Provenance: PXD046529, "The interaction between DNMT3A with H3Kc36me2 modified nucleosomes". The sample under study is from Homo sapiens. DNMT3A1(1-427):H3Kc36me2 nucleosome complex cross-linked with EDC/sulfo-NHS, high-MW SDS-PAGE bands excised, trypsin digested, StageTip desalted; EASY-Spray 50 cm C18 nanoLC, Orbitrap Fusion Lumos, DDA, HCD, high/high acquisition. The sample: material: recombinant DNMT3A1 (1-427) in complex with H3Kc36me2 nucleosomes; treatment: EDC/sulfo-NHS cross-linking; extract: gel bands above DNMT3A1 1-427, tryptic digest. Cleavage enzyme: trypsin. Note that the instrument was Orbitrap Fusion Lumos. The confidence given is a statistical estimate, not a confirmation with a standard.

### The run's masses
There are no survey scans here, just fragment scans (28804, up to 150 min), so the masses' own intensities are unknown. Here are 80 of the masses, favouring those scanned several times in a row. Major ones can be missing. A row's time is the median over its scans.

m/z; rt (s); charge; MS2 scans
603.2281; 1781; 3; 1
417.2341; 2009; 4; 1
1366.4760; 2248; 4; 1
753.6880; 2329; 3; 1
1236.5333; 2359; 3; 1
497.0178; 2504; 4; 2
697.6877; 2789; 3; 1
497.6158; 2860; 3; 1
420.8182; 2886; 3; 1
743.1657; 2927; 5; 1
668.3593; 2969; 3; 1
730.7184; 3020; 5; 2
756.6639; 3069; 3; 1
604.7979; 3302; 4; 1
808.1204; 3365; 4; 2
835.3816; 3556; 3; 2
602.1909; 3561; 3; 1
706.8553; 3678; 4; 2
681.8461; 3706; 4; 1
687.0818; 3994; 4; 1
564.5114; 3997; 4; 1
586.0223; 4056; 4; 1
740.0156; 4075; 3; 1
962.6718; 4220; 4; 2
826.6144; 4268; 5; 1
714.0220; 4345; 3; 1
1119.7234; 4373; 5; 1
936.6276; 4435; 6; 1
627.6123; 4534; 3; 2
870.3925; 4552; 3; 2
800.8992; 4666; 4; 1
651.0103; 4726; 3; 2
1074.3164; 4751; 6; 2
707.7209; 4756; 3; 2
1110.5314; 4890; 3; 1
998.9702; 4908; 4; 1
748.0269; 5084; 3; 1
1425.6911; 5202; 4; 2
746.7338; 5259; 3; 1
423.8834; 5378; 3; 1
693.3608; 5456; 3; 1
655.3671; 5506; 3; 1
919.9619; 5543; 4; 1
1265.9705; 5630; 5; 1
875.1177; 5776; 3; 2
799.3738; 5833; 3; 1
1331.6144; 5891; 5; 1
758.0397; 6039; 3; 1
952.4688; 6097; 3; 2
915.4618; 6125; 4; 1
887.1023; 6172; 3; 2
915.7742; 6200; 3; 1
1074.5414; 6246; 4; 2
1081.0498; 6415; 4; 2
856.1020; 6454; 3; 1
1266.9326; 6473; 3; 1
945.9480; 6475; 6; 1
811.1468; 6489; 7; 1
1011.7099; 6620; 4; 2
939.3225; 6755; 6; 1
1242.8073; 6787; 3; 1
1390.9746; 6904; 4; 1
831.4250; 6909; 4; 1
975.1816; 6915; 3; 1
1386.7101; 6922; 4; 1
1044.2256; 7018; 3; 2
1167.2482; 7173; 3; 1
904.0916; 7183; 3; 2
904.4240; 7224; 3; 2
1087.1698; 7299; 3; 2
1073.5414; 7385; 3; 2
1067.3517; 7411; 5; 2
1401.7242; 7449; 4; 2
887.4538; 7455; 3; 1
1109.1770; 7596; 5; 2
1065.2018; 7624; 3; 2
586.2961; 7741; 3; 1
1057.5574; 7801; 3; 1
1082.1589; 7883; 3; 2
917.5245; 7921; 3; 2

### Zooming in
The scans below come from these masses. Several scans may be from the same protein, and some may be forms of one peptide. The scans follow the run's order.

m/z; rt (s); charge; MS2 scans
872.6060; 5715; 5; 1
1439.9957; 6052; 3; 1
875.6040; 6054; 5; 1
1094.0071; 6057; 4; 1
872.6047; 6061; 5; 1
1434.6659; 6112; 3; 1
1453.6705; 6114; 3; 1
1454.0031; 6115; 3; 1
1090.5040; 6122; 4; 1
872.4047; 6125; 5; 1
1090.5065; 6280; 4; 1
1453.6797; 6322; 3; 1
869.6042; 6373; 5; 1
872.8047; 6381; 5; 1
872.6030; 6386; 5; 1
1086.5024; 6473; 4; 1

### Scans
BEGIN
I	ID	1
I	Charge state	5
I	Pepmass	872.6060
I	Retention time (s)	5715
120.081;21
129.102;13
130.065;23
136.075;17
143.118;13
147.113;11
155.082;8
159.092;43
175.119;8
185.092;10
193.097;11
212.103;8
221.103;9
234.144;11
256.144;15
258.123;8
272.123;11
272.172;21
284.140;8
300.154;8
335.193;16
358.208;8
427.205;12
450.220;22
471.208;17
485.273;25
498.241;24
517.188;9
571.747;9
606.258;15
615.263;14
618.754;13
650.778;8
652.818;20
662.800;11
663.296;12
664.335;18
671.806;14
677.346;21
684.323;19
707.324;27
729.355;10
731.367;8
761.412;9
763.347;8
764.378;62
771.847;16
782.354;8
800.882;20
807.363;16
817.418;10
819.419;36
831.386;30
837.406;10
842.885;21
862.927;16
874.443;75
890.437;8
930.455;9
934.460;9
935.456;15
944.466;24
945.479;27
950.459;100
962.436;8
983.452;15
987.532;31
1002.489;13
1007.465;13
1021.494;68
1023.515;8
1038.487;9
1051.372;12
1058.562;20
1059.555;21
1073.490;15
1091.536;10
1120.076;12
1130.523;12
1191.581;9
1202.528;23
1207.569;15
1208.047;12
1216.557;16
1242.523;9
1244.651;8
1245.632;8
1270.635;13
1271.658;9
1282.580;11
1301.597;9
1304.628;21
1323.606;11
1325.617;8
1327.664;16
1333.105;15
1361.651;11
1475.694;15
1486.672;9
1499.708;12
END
Marked peaks: imm. F (120.081) | y1-H2O (129.102) | imm. Y (136.075) | imm. K(ac) (143.118) | y1 (147.113) | y2 (234.144) | int. AEA (272.123) | y3 (335.193) | y4 (450.220) | y11(2+) (652.818) | y6 (677.346) | b7-CH4SO (763.347) | y7 (764.378) | y8 (950.459) | y9 (1021.494) | y10 (1207.569) | y11 (1304.628) | y12 (1361.651) | y13 (1475.694)
Best match: NKHM[Oxidation]NADTDYSIAEAAFNK[Acetyl]GETAMTINGPWAWSNIDTSK with an M+1 precursor [possible, 40%] or NKHMNADTDYSIAEAAFNK[Acetyl]GETAM[Oxidation]TINGPWAWSNIDTSK with an M+1 precursor [unlikely, 30%] or NK[Acetyl]HMNADTDYSIAEAAFNKGETAM[Oxidation]TINGPWAWSNIDTSK with an M+1 precursor [unlikely, 10%]

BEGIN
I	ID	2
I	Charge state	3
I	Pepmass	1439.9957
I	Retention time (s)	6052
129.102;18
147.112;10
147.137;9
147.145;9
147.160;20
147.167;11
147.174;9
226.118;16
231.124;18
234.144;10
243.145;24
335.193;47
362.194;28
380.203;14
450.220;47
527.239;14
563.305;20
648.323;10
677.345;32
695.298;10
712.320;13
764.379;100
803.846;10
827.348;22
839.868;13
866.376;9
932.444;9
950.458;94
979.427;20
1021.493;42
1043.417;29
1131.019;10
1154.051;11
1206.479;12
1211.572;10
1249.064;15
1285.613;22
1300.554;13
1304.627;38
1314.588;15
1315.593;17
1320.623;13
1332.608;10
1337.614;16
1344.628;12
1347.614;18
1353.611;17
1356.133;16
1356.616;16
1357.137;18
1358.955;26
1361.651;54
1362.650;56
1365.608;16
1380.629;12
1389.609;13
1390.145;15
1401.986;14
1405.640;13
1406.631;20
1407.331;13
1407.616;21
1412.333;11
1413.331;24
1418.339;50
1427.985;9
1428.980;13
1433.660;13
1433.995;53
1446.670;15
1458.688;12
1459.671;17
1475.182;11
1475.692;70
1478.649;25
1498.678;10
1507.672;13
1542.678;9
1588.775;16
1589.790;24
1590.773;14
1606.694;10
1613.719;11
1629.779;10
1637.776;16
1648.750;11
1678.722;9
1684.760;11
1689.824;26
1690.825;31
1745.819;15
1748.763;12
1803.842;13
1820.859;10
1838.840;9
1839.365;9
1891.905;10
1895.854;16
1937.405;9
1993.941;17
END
Marked peaks: y1-H2O (129.102) | y1 (147.112) | b2-NH3 (226.118) | y2 (234.144) | b2 (243.145) | y3 (335.193) | b3-H2O (362.194) | b3 (380.203) | y4 (450.220) | b4 (527.239) | y5 (563.305) | b6-CH4SO (648.323) | y6 (677.345) | b6-NH3 (695.298) | b6 (712.320) | y7 (764.379) | b14(2+) (803.846) | b7 (827.348) | b16-NH3(2+) (866.376) | y8-H2O (932.444) | y8 (950.458) | b9-CH4SO (979.427) | y9 (1021.493) | b9 (1043.417) | y21(2+) (1154.051) | b10 (1206.479) | y22(2+) (1211.572) | b23(2+) (1249.064) | y11 (1304.627) | y24(2+) (1320.623) | y12-NH3 (1344.628) | y25-NH3(2+) (1347.614) | y25(2+) (1356.133) | y12 (1361.651) | y12+i (1362.650) | p-H2O(3+) (1433.660) | p-NH3(3+) (1433.995) | y13 (1475.692) | b27(2+) (1478.649) | b14-CH4SO (1542.678) | y14 (1588.775) | y14+i (1589.790) | b14 (1606.694) | b15-CH4SO (1613.719) | y30(2+) (1637.776) | b30(2+) (1648.750) | b16-CH4SO (1684.760) | y15 (1689.824) | y15+i (1690.825) | y32(2+) (1745.819) | b16 (1748.763) | y16-NH3 (1803.842) | y16 (1820.859) | y34(2+) (1838.840) | y17 (1891.905)
Best match: NKHM[Oxidation]NADTDYSIAEAAFN[Deamidated]KGETAMTINGPWAWSNIDTSK with an M+1 precursor [probable, 90%]

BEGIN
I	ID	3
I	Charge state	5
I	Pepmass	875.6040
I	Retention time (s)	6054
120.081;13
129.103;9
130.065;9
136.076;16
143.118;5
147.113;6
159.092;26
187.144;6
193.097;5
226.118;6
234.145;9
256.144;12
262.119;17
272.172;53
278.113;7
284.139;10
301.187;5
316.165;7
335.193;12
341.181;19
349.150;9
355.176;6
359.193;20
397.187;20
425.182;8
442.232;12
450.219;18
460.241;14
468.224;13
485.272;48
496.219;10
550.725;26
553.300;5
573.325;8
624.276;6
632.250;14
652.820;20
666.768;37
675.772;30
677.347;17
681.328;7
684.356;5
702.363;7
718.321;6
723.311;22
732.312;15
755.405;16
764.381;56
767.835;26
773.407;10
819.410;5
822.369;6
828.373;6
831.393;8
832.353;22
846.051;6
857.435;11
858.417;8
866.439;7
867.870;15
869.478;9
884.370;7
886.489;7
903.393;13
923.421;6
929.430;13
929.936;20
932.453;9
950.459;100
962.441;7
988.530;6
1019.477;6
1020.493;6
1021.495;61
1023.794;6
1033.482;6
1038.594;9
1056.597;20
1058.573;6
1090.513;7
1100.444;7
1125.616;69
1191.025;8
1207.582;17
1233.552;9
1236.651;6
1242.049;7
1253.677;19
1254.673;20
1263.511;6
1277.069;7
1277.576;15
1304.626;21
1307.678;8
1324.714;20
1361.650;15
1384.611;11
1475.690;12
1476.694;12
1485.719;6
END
Marked peaks: none made
Best match: unidentified

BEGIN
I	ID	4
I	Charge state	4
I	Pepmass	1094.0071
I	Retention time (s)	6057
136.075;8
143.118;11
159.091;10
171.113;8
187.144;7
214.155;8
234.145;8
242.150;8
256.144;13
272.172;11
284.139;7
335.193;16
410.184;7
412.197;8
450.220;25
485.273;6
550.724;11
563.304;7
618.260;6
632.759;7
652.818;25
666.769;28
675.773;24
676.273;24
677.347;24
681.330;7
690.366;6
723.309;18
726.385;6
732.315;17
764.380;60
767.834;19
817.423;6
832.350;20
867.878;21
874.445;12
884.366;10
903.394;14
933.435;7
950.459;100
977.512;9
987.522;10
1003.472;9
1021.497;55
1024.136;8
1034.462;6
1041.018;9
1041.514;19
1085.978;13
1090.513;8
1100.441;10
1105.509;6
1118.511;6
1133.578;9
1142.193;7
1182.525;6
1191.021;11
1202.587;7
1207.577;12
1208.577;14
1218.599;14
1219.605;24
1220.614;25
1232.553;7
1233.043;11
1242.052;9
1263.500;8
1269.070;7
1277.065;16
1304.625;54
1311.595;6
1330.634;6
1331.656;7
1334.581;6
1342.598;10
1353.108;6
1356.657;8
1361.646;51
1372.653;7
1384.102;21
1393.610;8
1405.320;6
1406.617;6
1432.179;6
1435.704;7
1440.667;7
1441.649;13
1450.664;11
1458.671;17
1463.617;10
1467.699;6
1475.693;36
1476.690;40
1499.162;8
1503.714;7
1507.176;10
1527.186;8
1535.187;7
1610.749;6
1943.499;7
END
Marked peaks: imm. Y (136.075) | imm. W (159.091) | y2 (234.145) | int. PW-CO (256.144) | a2 (272.172) | int. PW (284.139) | y3 (335.193) | int. GPWA (412.197) | y4 (450.220) | b9(2+) (550.724) | y5 (563.304) | y11(2+) (652.818) | b11-H2O(2+) (666.769) | b11(2+) (675.773) | b11(2+)+i (676.273) | y6 (677.347) | y12(2+) (681.330) | b12-H2O(2+) (723.309) | b12(2+) (732.315) | y7 (764.380) | b13(2+) (767.834) | b14(2+) (832.350) | b15(2+) (867.878) | b7 (884.366) | b16(2+) (903.394) | y8-NH3 (933.435) | y8 (950.459) | y9 (1021.497) | b9 (1100.441) | b21-NH3(2+) (1182.525) | b21(2+) (1191.021) | y10 (1207.577) | y10+i (1208.577) | b22-H2O(2+) (1232.553) | b22-NH3(2+) (1233.043) | b10 (1263.500) | b23(2+) (1277.065) | y11 (1304.625) | b24(2+) (1342.598) | y12 (1361.646) | b25-H2O(2+) (1384.102) | y13-NH3 (1458.671) | b12 (1463.617) | y13 (1475.693) | y13+i (1476.690) | y28-NH3(2+) (1503.714) | b28(2+) (1535.187)
Best match: NK[Carbamidomethyl]HM[Oxidation]NADTDYSIAEAAFNKGETAMTINGPWAWSNIDTSK [possible, 40%] or NKH[Carbamidomethyl]M[Oxidation]NADTDYSIAEAAFNKGETAMTINGPWAWSNIDTSK [unlikely, 15%] or NKHM[Oxidation]NAD[Carbamidomethyl]TDYSIAEAAFNKGETAMTINGPWAWSNIDTSK [unlikely, 15%]

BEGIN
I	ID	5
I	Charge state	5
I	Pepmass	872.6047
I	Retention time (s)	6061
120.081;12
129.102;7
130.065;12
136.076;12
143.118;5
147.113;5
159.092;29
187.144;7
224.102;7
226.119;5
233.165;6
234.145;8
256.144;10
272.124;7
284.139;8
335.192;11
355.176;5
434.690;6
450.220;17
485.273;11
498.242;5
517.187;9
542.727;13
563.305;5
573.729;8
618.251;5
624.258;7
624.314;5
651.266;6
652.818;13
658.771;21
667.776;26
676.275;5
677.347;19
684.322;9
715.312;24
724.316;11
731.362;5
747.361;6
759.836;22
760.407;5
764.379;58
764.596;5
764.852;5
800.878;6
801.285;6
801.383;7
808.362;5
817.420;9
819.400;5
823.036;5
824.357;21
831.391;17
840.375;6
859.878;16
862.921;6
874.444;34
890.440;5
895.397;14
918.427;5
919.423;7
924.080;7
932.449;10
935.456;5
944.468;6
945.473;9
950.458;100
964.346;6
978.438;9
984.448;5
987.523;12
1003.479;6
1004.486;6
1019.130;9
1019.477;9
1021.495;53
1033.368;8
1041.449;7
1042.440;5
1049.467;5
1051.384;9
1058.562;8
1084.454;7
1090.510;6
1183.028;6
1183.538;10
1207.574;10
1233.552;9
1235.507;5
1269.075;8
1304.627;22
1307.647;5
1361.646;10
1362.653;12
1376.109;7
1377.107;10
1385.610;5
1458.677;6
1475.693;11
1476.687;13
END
Marked peaks: imm. F (120.081) | y1-H2O (129.102) | imm. Y (136.076) | imm. K(ac) (143.118) | y1 (147.113) | b2-NH3 (226.119) | y2 (234.145) | int. PW-CO (256.144) | int. AEA (272.124) | int. PW (284.139) | y3 (335.192) | int. PWA (355.176) | y4 (450.220) | y5 (563.305) | b5-NH3 (624.258) | y11(2+) (652.818) | y6 (677.347) | y7 (764.379) | b22(3+) (823.036) | b25(3+) (924.080) | y8-H2O (932.449) | y8 (950.458) | y9-H2O (1003.479) | y9-H2O+i (1004.486) | y9 (1021.495) | y10 (1207.574) | y11 (1304.627) | y12 (1361.646) | y12+i (1362.653) | b25-NH3(2+) (1377.107) | b25(2+) (1385.610) | y13-NH3 (1458.677) | y13 (1475.693) | y27(2+) (1476.687)
Best match: NKHM[Oxidation]NADTDYSIAEAAFNK[Acetyl]GETAMTINGPWAWSNIDTSK with an M+1 precursor [likely, 70%] or NKHMNADTDYSIAEAAFNK[Acetyl]GETAM[Oxidation]TINGPWAWSNIDTSK with an M+1 precursor [unlikely, 10%]

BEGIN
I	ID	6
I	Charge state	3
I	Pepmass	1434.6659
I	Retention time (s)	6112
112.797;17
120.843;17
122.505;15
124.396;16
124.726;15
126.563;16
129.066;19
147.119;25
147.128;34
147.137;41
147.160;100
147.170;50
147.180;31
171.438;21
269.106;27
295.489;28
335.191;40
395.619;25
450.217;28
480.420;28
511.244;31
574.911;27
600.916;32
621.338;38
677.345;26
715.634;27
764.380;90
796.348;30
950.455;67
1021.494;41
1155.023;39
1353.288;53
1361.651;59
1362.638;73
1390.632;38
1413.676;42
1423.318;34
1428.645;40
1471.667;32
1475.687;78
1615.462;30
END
Marked peaks: y3 (335.191) | y4 (450.217) | b4 (511.244) | y6 (677.345) | y7 (764.380) | y8 (950.455) | y9 (1021.494) | y37(3+) (1353.288) | y12 (1361.651) | y13 (1475.687)
Best match: NKHMNADTDYSIAEAAFNKGETAMTINGPWAWSNIDTSK with an M+2 precursor [likely, 70%] or NKHMN[Deamidated]ADTDYSIAEAAFNKGETAMTINGPWAWSNIDTSK with an M+1 precursor [unlikely, 10%]

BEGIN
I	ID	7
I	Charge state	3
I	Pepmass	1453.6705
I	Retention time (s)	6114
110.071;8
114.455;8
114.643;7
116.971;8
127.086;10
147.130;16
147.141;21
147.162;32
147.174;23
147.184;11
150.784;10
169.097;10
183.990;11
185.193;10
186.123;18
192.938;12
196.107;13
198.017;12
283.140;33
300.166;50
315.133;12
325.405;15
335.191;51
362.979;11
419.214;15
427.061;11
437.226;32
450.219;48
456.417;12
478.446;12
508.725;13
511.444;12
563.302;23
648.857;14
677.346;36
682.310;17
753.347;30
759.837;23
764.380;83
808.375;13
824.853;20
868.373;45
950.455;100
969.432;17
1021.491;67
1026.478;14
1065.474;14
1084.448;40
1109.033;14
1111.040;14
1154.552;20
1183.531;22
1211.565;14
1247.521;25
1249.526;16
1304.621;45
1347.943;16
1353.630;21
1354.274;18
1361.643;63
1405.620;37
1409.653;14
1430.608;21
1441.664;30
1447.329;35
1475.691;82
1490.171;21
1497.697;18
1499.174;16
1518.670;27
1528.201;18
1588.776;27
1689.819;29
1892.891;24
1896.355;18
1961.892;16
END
Marked peaks: imm. H (110.071) | int. KG (186.123) | int. NKG (300.166) | y3 (335.191) | y4 (450.219) | y5 (563.302) | y6 (677.346) | y7 (764.380) | b14(2+) (824.853) | y8 (950.455) | b17(2+) (969.432) | y9 (1021.491) | b21(2+) (1183.531) | y11 (1304.621) | y12 (1361.643) | b12-H2O (1430.608) | p-H2O(3+) (1447.329) | y13 (1475.691) | b27-H2O(2+) (1490.171) | b27(2+) (1499.174) | b28-H2O(2+) (1518.670) | y14 (1588.776) | y15 (1689.819)
Best match: NK[Acetyl]HM[Oxidation]NADTDYSIAEAAFNKGETAMTINGPWAWSNIDTSK with an M+1 precursor [unlikely, 35%] or NKHM[Oxidation]NADTDYSIAEAAFNK[Acetyl]GETAMTINGPWAWSNIDTSK with an M+1 precursor [unlikely, 35%] or [Acetyl]-NKHM[Oxidation]NADTDYSIAEAAFNKGETAMTINGPWAWSNIDTSK with an M+1 precursor [unlikely, 20%]

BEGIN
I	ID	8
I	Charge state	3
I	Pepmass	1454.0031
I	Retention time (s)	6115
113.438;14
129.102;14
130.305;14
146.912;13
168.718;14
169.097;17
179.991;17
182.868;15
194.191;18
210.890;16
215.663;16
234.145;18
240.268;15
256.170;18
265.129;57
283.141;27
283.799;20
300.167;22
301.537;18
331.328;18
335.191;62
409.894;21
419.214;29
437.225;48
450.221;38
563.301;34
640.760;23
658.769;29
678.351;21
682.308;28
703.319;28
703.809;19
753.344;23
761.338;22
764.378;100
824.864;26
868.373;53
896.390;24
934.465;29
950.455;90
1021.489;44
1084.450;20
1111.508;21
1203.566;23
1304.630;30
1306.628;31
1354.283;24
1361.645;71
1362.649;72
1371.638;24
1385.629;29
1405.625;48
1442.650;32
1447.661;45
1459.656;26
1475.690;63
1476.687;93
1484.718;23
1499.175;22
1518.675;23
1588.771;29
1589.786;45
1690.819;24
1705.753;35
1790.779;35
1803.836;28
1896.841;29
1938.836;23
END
Marked peaks: y1-H2O (129.102) | y2 (234.145) | y3 (335.191) | y4 (450.221) | y5 (563.301) | b12(2+) (703.809) | y7 (764.378) | y8 (950.455) | y9 (1021.489) | y11 (1304.630) | y12 (1361.645) | y12+i (1362.649) | b25(2+) (1385.629) | p-NH3(3+) (1447.661) | y13 (1475.690) | y27(2+) (1476.687) | b27(2+) (1499.175) | b28-H2O(2+) (1518.675) | y14 (1588.771) | y14+i (1589.786) | y16-NH3 (1803.836)
Best match: NKHM[Oxidation]NADTDYSIAEAAFNK[Acetyl]GETAMTINGPWAWSNIDTSK with an M+2 precursor [probable, 85%]

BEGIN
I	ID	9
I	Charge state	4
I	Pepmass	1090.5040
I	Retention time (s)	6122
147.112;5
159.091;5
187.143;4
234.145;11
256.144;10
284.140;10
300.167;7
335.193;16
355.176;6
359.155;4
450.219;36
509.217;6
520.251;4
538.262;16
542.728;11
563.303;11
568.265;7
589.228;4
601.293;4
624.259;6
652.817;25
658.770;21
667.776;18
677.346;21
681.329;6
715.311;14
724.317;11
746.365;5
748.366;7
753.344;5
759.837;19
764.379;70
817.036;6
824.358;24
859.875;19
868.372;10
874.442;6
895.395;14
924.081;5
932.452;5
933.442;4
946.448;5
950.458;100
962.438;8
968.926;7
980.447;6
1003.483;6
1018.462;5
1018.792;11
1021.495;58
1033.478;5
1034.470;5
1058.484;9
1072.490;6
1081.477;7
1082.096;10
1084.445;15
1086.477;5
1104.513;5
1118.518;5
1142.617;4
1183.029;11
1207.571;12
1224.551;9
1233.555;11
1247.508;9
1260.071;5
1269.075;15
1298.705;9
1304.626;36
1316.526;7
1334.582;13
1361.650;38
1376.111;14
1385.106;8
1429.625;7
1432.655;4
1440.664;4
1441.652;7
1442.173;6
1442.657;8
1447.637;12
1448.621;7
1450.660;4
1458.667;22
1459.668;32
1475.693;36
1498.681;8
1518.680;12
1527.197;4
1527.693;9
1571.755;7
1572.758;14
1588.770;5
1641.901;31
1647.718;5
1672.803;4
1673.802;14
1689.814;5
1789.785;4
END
Marked peaks: y1 (147.112) | imm. W (159.091) | y2 (234.145) | int. PW-CO (256.144) | int. PW (284.140) | y3 (335.193) | int. PWA (355.176) | int. GETA (359.155) | y4 (450.219) | y5 (563.303) | b5-NH3 (624.259) | y11(2+) (652.817) | y6 (677.346) | y12(2+) (681.329) | y7-H2O (746.365) | y7 (764.379) | b25(3+) (924.081) | y8-H2O (932.452) | y17(2+) (946.448) | y8 (950.458) | y9-H2O (1003.483) | b28(3+) (1018.792) | y9 (1021.495) | b19-H2O(2+) (1081.477) | y10 (1207.571) | y11 (1304.626) | y12 (1361.650) | y26-NH3(2+) (1432.655) | y13-NH3 (1458.667) | y13-NH3+i (1459.668) | y13 (1475.693) | b28-H2O(2+) (1518.680) | b28(2+) (1527.693) | y14-NH3 (1571.755) | y14-NH3+i (1572.758) | y14 (1588.770) | y15-NH3 (1672.803) | y15-NH3+i (1673.802) | y15 (1689.814)
Best match: NKHM[Oxidation]NADTDYSIAEAAFNK[Acetyl]GETAMTINGPWAWSNIDTSK with an M+1 precursor [possible, 55%] or NK[Acetyl]HM[Oxidation]NADTDYSIAEAAFNKGETAMTINGPWAWSNIDTSK with an M+1 precursor [unlikely, 25%]

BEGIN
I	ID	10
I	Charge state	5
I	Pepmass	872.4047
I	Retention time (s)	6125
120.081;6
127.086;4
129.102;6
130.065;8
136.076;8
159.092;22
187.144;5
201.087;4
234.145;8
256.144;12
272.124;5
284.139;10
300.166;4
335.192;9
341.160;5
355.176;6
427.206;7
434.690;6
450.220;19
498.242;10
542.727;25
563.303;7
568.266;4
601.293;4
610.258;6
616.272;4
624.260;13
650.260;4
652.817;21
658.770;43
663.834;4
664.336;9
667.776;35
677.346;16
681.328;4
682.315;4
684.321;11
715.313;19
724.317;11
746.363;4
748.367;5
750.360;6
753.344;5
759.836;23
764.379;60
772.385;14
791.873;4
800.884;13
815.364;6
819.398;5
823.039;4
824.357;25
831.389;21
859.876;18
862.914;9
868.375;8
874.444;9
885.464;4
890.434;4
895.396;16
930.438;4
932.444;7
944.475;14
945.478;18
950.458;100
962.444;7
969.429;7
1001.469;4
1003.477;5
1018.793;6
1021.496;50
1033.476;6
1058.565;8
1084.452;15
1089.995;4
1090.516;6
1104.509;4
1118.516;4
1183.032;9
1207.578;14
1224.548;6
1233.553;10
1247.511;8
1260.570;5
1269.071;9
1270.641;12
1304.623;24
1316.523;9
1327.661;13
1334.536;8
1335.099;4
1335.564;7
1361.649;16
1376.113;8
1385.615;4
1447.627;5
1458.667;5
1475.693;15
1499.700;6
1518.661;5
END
Marked peaks: none made
Best match: no peptide assigned

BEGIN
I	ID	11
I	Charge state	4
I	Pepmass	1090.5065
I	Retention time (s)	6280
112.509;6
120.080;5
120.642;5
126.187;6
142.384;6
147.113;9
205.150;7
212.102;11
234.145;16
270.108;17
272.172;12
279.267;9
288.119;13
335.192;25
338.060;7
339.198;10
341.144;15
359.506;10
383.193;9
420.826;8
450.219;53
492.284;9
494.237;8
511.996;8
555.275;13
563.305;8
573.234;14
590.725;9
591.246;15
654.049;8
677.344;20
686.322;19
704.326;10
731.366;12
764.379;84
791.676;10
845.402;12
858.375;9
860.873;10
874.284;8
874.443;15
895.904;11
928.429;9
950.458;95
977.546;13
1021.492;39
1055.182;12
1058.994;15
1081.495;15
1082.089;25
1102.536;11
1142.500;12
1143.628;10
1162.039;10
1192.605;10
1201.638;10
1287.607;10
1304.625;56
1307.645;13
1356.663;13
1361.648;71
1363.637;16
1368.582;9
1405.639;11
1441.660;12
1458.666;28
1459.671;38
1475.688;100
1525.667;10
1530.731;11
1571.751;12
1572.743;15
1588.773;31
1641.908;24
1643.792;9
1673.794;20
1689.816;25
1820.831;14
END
Marked peaks: imm. F (120.080) | y1 (147.113) | y2 (234.145) | int. ADT-H2O (270.108) | int. ADT (288.119) | y3 (335.192) | y4 (450.219) | y5 (563.305) | y6 (677.344) | y7 (764.379) | y8 (950.458) | y9 (1021.492) | y11-NH3 (1287.607) | y11 (1304.625) | y12 (1361.648) | y25(2+) (1363.637) | y13-NH3 (1458.666) | y13-NH3+i (1459.671) | y13 (1475.688) | y14-NH3 (1571.751) | y14-NH3+i (1572.743) | y14 (1588.773) | y15 (1689.816)
Best match: NK[Acetyl]HMNADTDYSIAEAAFNKGETAM[Oxidation]TINGPWAWSNIDTSK with an M+1 precursor [possible, 40%] or NKHMNADTDYSIAEAAFNK[Acetyl]GETAM[Oxidation]TINGPWAWSNIDTSK with an M+1 precursor [unlikely, 20%] or NK[Acetyl]HM[Oxidation]NADTDYSIAEAAFNKGETAMTINGPWAWSNIDTSK with an M+1 precursor [unlikely, 20%]

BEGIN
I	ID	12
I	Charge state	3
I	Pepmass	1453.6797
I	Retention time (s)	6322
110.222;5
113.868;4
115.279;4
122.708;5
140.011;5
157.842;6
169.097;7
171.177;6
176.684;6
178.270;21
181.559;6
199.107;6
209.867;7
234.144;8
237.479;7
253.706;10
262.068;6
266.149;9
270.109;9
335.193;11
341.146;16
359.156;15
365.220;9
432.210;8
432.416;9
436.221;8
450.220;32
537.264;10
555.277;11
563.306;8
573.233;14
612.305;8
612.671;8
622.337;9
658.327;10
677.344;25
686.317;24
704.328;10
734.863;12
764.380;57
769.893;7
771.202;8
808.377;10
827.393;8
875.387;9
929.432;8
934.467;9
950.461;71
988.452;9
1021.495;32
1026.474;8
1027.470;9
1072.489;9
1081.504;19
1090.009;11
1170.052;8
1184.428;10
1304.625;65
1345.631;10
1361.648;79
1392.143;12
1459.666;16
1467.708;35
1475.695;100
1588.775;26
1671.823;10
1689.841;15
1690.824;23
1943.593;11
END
Marked peaks: y2 (234.144) | y3 (335.193) | int. GETA (359.156) | y4-H2O (432.210) | y4 (450.220) | y5 (563.306) | y6 (677.344) | y7 (764.380) | y8 (950.461) | y9 (1021.495) | y20(2+) (1090.009) | y11 (1304.625) | y12 (1361.648) | y13 (1475.695) | y14 (1588.775) | y15-H2O (1671.823) | y15 (1689.841)
Best match: NKHM[Oxidation]NADTDYSIAEAAFNK[Acetyl]GETAMTINGPWAWSNIDTSK with an M+1 precursor [likely, 75%] or NK[Acetyl]HM[Oxidation]NADTDYSIAEAAFNKGETAMTINGPWAWSNIDTSK with an M+1 precursor [unlikely, 5%] or [Acetyl]-NKHM[Oxidation]NADTDYSIAEAAFNKGETAMTINGPWAWSNIDTSK with an M+1 precursor [unlikely, 5%]

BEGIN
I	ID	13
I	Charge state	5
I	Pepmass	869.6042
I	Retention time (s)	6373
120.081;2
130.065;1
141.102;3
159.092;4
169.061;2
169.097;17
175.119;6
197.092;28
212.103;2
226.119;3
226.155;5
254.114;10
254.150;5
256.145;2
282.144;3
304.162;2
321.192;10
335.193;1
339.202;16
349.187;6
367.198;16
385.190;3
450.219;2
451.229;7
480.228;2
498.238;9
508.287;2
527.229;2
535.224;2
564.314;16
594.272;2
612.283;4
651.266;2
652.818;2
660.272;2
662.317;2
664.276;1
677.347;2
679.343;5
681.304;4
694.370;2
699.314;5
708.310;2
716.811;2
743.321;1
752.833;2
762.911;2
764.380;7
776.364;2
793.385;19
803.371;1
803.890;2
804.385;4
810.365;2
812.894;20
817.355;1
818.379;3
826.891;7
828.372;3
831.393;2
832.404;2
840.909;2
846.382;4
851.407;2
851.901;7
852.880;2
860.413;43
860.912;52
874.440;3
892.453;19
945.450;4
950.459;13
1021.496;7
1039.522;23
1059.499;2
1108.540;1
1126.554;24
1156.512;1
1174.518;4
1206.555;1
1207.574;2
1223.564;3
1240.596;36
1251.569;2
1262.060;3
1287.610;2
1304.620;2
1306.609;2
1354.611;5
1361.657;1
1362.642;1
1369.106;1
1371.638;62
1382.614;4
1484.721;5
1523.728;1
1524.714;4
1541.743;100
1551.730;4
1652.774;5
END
Marked peaks: imm. F (120.081) | y3 (335.193) | y4 (450.219) | b9(2+) (535.224) | b11-H2O(2+) (651.266) | y11(2+) (652.818) | b11(2+) (660.272) | y6 (677.347) | b12(2+) (716.811) | b13-H2O(2+) (743.321) | y7 (764.380) | y8 (950.459) | y9 (1021.496) | y10 (1207.574) | y11-NH3 (1287.610) | y11 (1304.620) | y12 (1361.657) | b25-NH3(2+) (1369.106)
Best match: NK[Acetyl]HMNADTDYSIAEAAFNKGETAMTINGPWAWSNIDTSK with an M+2 precursor [possible, 50%] or [Acetyl]-NKHMNADTDYSIAEAAFNKGETAMTINGPWAWSNIDTSK with an M+2 precursor [unlikely, 35%]

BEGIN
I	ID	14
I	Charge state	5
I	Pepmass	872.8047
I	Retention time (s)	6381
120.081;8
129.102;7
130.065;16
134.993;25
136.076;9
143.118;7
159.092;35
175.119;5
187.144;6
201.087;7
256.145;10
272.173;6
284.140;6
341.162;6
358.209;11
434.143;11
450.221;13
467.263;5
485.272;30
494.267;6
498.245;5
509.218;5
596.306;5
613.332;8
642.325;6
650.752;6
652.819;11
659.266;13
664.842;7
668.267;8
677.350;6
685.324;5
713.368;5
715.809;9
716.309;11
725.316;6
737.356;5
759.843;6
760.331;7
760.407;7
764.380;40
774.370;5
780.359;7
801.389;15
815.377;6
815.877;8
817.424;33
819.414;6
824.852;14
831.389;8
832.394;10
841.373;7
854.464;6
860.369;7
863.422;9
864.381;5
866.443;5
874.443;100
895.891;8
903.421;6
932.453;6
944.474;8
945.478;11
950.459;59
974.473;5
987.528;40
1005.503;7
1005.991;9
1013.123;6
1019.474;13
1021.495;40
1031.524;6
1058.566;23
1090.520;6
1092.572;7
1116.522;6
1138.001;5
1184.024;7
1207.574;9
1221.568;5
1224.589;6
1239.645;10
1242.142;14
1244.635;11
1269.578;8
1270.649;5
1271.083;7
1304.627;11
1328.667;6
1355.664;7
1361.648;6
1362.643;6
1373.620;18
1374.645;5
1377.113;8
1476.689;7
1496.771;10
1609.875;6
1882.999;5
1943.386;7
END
Marked peaks: imm. F (120.081) | y1-H2O (129.102) | imm. Y (136.076) | y3-H2O(2+) (159.092) | int. GPW (341.162) | y4 (450.221) | y11(2+) (652.819) | b11-H2O(2+) (659.266) | b11(2+) (668.267) | y6 (677.350) | b12-H2O(2+) (715.809) | b12-H2O(2+)+i (716.309) | b13(2+) (760.331) | y7 (764.380) | b14(2+) (824.852) | b15(2+) (860.369) | b16(2+) (895.891) | y8-H2O (932.453) | y8 (950.459) | y9 (1021.495) | y10 (1207.574) | b23(2+) (1269.578) | y11 (1304.627) | y25(2+) (1355.664) | y12 (1361.648) | y12+i (1362.643) | b25-NH3(2+) (1377.113)
Best match: [Acetyl]-NKHM[Oxidation]NADTDYSIAEAAFNKGETAMTINGPWAWSNIDTSK with an M+2 precursor [possible, 55%] or NK[Acetyl]HM[Oxidation]NADTDYSIAEAAFNKGETAMTINGPWAWSNIDTSK with an M+2 precursor [unlikely, 30%] or NK[Acetyl]HM[Oxidation]NADTDYSIAEAAFNKGETAMTIN[Deamidated]GPWAWSNIDTSK with an M+1 precursor [unlikely, 5%]

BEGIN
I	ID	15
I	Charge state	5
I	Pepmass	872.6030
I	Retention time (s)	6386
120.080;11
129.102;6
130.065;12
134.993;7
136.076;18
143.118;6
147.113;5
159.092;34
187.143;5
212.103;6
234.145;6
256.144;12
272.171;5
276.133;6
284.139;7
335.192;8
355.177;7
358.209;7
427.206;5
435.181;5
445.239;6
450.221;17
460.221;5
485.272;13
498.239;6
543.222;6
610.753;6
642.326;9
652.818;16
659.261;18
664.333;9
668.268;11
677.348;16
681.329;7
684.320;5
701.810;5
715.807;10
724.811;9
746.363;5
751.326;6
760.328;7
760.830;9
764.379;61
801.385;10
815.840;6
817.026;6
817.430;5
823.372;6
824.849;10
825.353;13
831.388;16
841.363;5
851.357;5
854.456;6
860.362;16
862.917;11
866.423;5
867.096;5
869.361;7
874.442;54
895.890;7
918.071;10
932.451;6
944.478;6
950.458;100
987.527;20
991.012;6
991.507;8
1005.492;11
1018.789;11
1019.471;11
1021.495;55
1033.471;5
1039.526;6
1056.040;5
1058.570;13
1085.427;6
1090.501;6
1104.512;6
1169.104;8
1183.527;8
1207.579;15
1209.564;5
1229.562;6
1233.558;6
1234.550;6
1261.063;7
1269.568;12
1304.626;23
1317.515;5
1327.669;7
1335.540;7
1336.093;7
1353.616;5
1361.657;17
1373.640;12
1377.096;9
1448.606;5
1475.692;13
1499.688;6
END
Marked peaks: imm. F (120.080) | y1-H2O (129.102) | imm. Y (136.076) | y1 (147.113) | y3-H2O(2+) (159.092) | y2 (234.145) | int. PW-CO (256.144) | int. PW (284.139) | y3 (335.192) | int. PWA (355.177) | b7(2+) (435.181) | y4 (450.221) | int. MTIN (460.221) | b9(2+) (543.222) | y11(2+) (652.818) | b11-H2O(2+) (659.261) | b11(2+) (668.268) | y6 (677.348) | y12(2+) (681.329) | b12-H2O(2+) (715.807) | b12(2+) (724.811) | y7-H2O (746.363) | b13-H2O(2+) (751.326) | b13(2+) (760.328) | b13(2+)+i (760.830) | y7 (764.379) | b14-H2O(2+) (815.840) | b14(2+) (824.849) | b14(2+)+i (825.353) | a7 (841.363) | b7-H2O (851.357) | b15(2+) (860.362) | b7 (869.361) | b16(2+) (895.890) | y8-H2O (932.451) | y8 (950.458) | b28(3+) (1018.789) | y9 (1021.495) | b9 (1085.427) | b19(2+) (1090.501) | b21(2+) (1183.527) | y10 (1207.579) | b23-NH3(2+) (1261.063) | b23(2+) (1269.568) | y11 (1304.626) | b11-H2O (1317.515) | b11 (1335.540) | y12 (1361.657) | b25-NH3(2+) (1377.096) | b12 (1448.606) | y13 (1475.692)
Best match: [Acetyl]-NKHM[Oxidation]NADTDYSIAEAAFNKGETAMTINGPWAWSNIDTSK with an M+1 precursor [possible, 55%] or NK[Acetyl]HM[Oxidation]NADTDYSIAEAAFNKGETAMTINGPWAWSNIDTSK with an M+1 precursor [possible, 40%]

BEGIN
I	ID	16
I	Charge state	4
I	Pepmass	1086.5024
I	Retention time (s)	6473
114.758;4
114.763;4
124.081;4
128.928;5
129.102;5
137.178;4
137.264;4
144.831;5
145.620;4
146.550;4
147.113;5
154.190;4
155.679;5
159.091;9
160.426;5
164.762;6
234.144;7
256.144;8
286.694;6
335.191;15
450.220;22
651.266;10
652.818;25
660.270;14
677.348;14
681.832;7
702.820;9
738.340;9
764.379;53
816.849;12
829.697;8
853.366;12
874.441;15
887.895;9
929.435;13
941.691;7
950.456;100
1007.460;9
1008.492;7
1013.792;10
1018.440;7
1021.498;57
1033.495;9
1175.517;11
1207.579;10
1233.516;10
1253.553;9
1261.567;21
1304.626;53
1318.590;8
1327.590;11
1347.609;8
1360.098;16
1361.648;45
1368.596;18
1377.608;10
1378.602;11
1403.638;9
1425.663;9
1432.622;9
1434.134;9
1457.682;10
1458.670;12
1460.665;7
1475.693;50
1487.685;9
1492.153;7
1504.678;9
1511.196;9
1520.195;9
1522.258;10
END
Marked peaks: y1-H2O (129.102) | y1 (147.113) | imm. W (159.091) | y2 (234.144) | y3 (335.191) | y4 (450.220) | b11-H2O(2+) (651.266) | y11(2+) (652.818) | b11(2+) (660.270) | y6 (677.348) | b6 (738.340) | y7 (764.379) | b14(2+) (816.849) | b7 (853.366) | b16(2+) (887.895) | y8 (950.456) | y28(3+) (1008.492) | b18(2+) (1018.440) | y9 (1021.498) | b21(2+) (1175.517) | y10 (1207.579) | b23(2+) (1261.567) | y11 (1304.626) | b24-NH3(2+) (1318.590) | y12 (1361.648) | b25-H2O(2+) (1368.596) | b25(2+) (1377.608) | b12 (1432.622) | b26(2+) (1434.134) | y13-H2O (1457.682) | y13-NH3 (1458.670) | y13 (1475.693)
Best match: NK[Acetyl]HMNADTDYSIAEAAFNKGETAMTINGPWAWSNIDTSK with an M+1 precursor [probable, 85%] or [Acetyl]-NKHMNADTDYSIAEAAFNKGETAMTINGPWAWSNIDTSK with an M+1 precursor [unlikely, 15%]

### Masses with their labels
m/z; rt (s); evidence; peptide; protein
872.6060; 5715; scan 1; NKHM[Oxidation]NADTDYSIAEAAFNK[Acetyl]GETAMTINGPWAWSNIDTSK with an M+1 precursor (only a guess); malE, if the peptide is right
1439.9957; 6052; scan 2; NKHM[Oxidation]NADTDYSIAEAAFN[Deamidated]KGETAMTINGPWAWSNIDTSK with an M+1 precursor; malE
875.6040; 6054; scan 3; not assigned; -
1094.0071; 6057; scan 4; NK[Carbamidomethyl]HM[Oxidation]NADTDYSIAEAAFNKGETAMTINGPWAWSNIDTSK (only a guess); malE, if the peptide is right
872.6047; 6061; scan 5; NKHM[Oxidation]NADTDYSIAEAAFNK[Acetyl]GETAMTINGPWAWSNIDTSK with an M+1 precursor (uncertain); malE, if the peptide is right
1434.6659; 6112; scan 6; NKHMNADTDYSIAEAAFNKGETAMTINGPWAWSNIDTSK with an M+2 precursor (uncertain); malE
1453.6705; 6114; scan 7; NK[Acetyl]HM[Oxidation]NADTDYSIAEAAFNKGETAMTINGPWAWSNIDTSK with an M+1 precursor (site uncertain); malE
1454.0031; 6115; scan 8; NKHM[Oxidation]NADTDYSIAEAAFNK[Acetyl]GETAMTINGPWAWSNIDTSK with an M+2 precursor; malE
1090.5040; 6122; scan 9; NKHM[Oxidation]NADTDYSIAEAAFNK[Acetyl]GETAMTINGPWAWSNIDTSK with an M+1 precursor (uncertain); malE, if the peptide is right
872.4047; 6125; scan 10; not assigned; -
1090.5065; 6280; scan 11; NK[Acetyl]HMNADTDYSIAEAAFNKGETAM[Oxidation]TINGPWAWSNIDTSK with an M+1 precursor (site uncertain); malE
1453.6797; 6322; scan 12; NKHM[Oxidation]NADTDYSIAEAAFNK[Acetyl]GETAMTINGPWAWSNIDTSK with an M+1 precursor (site uncertain); malE
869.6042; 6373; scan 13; NK[Acetyl]HMNADTDYSIAEAAFNKGETAMTINGPWAWSNIDTSK with an M+2 precursor (site uncertain); malE
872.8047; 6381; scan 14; [Acetyl]-NKHM[Oxidation]NADTDYSIAEAAFNKGETAMTINGPWAWSNIDTSK with an M+2 precursor (modification uncertain); malE
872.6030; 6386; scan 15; [Acetyl]-NKHM[Oxidation]NADTDYSIAEAAFNKGETAMTINGPWAWSNIDTSK with an M+1 precursor (site uncertain); malE
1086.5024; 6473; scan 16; NK[Acetyl]HMNADTDYSIAEAAFNKGETAMTINGPWAWSNIDTSK with an M+1 precursor (site uncertain); malE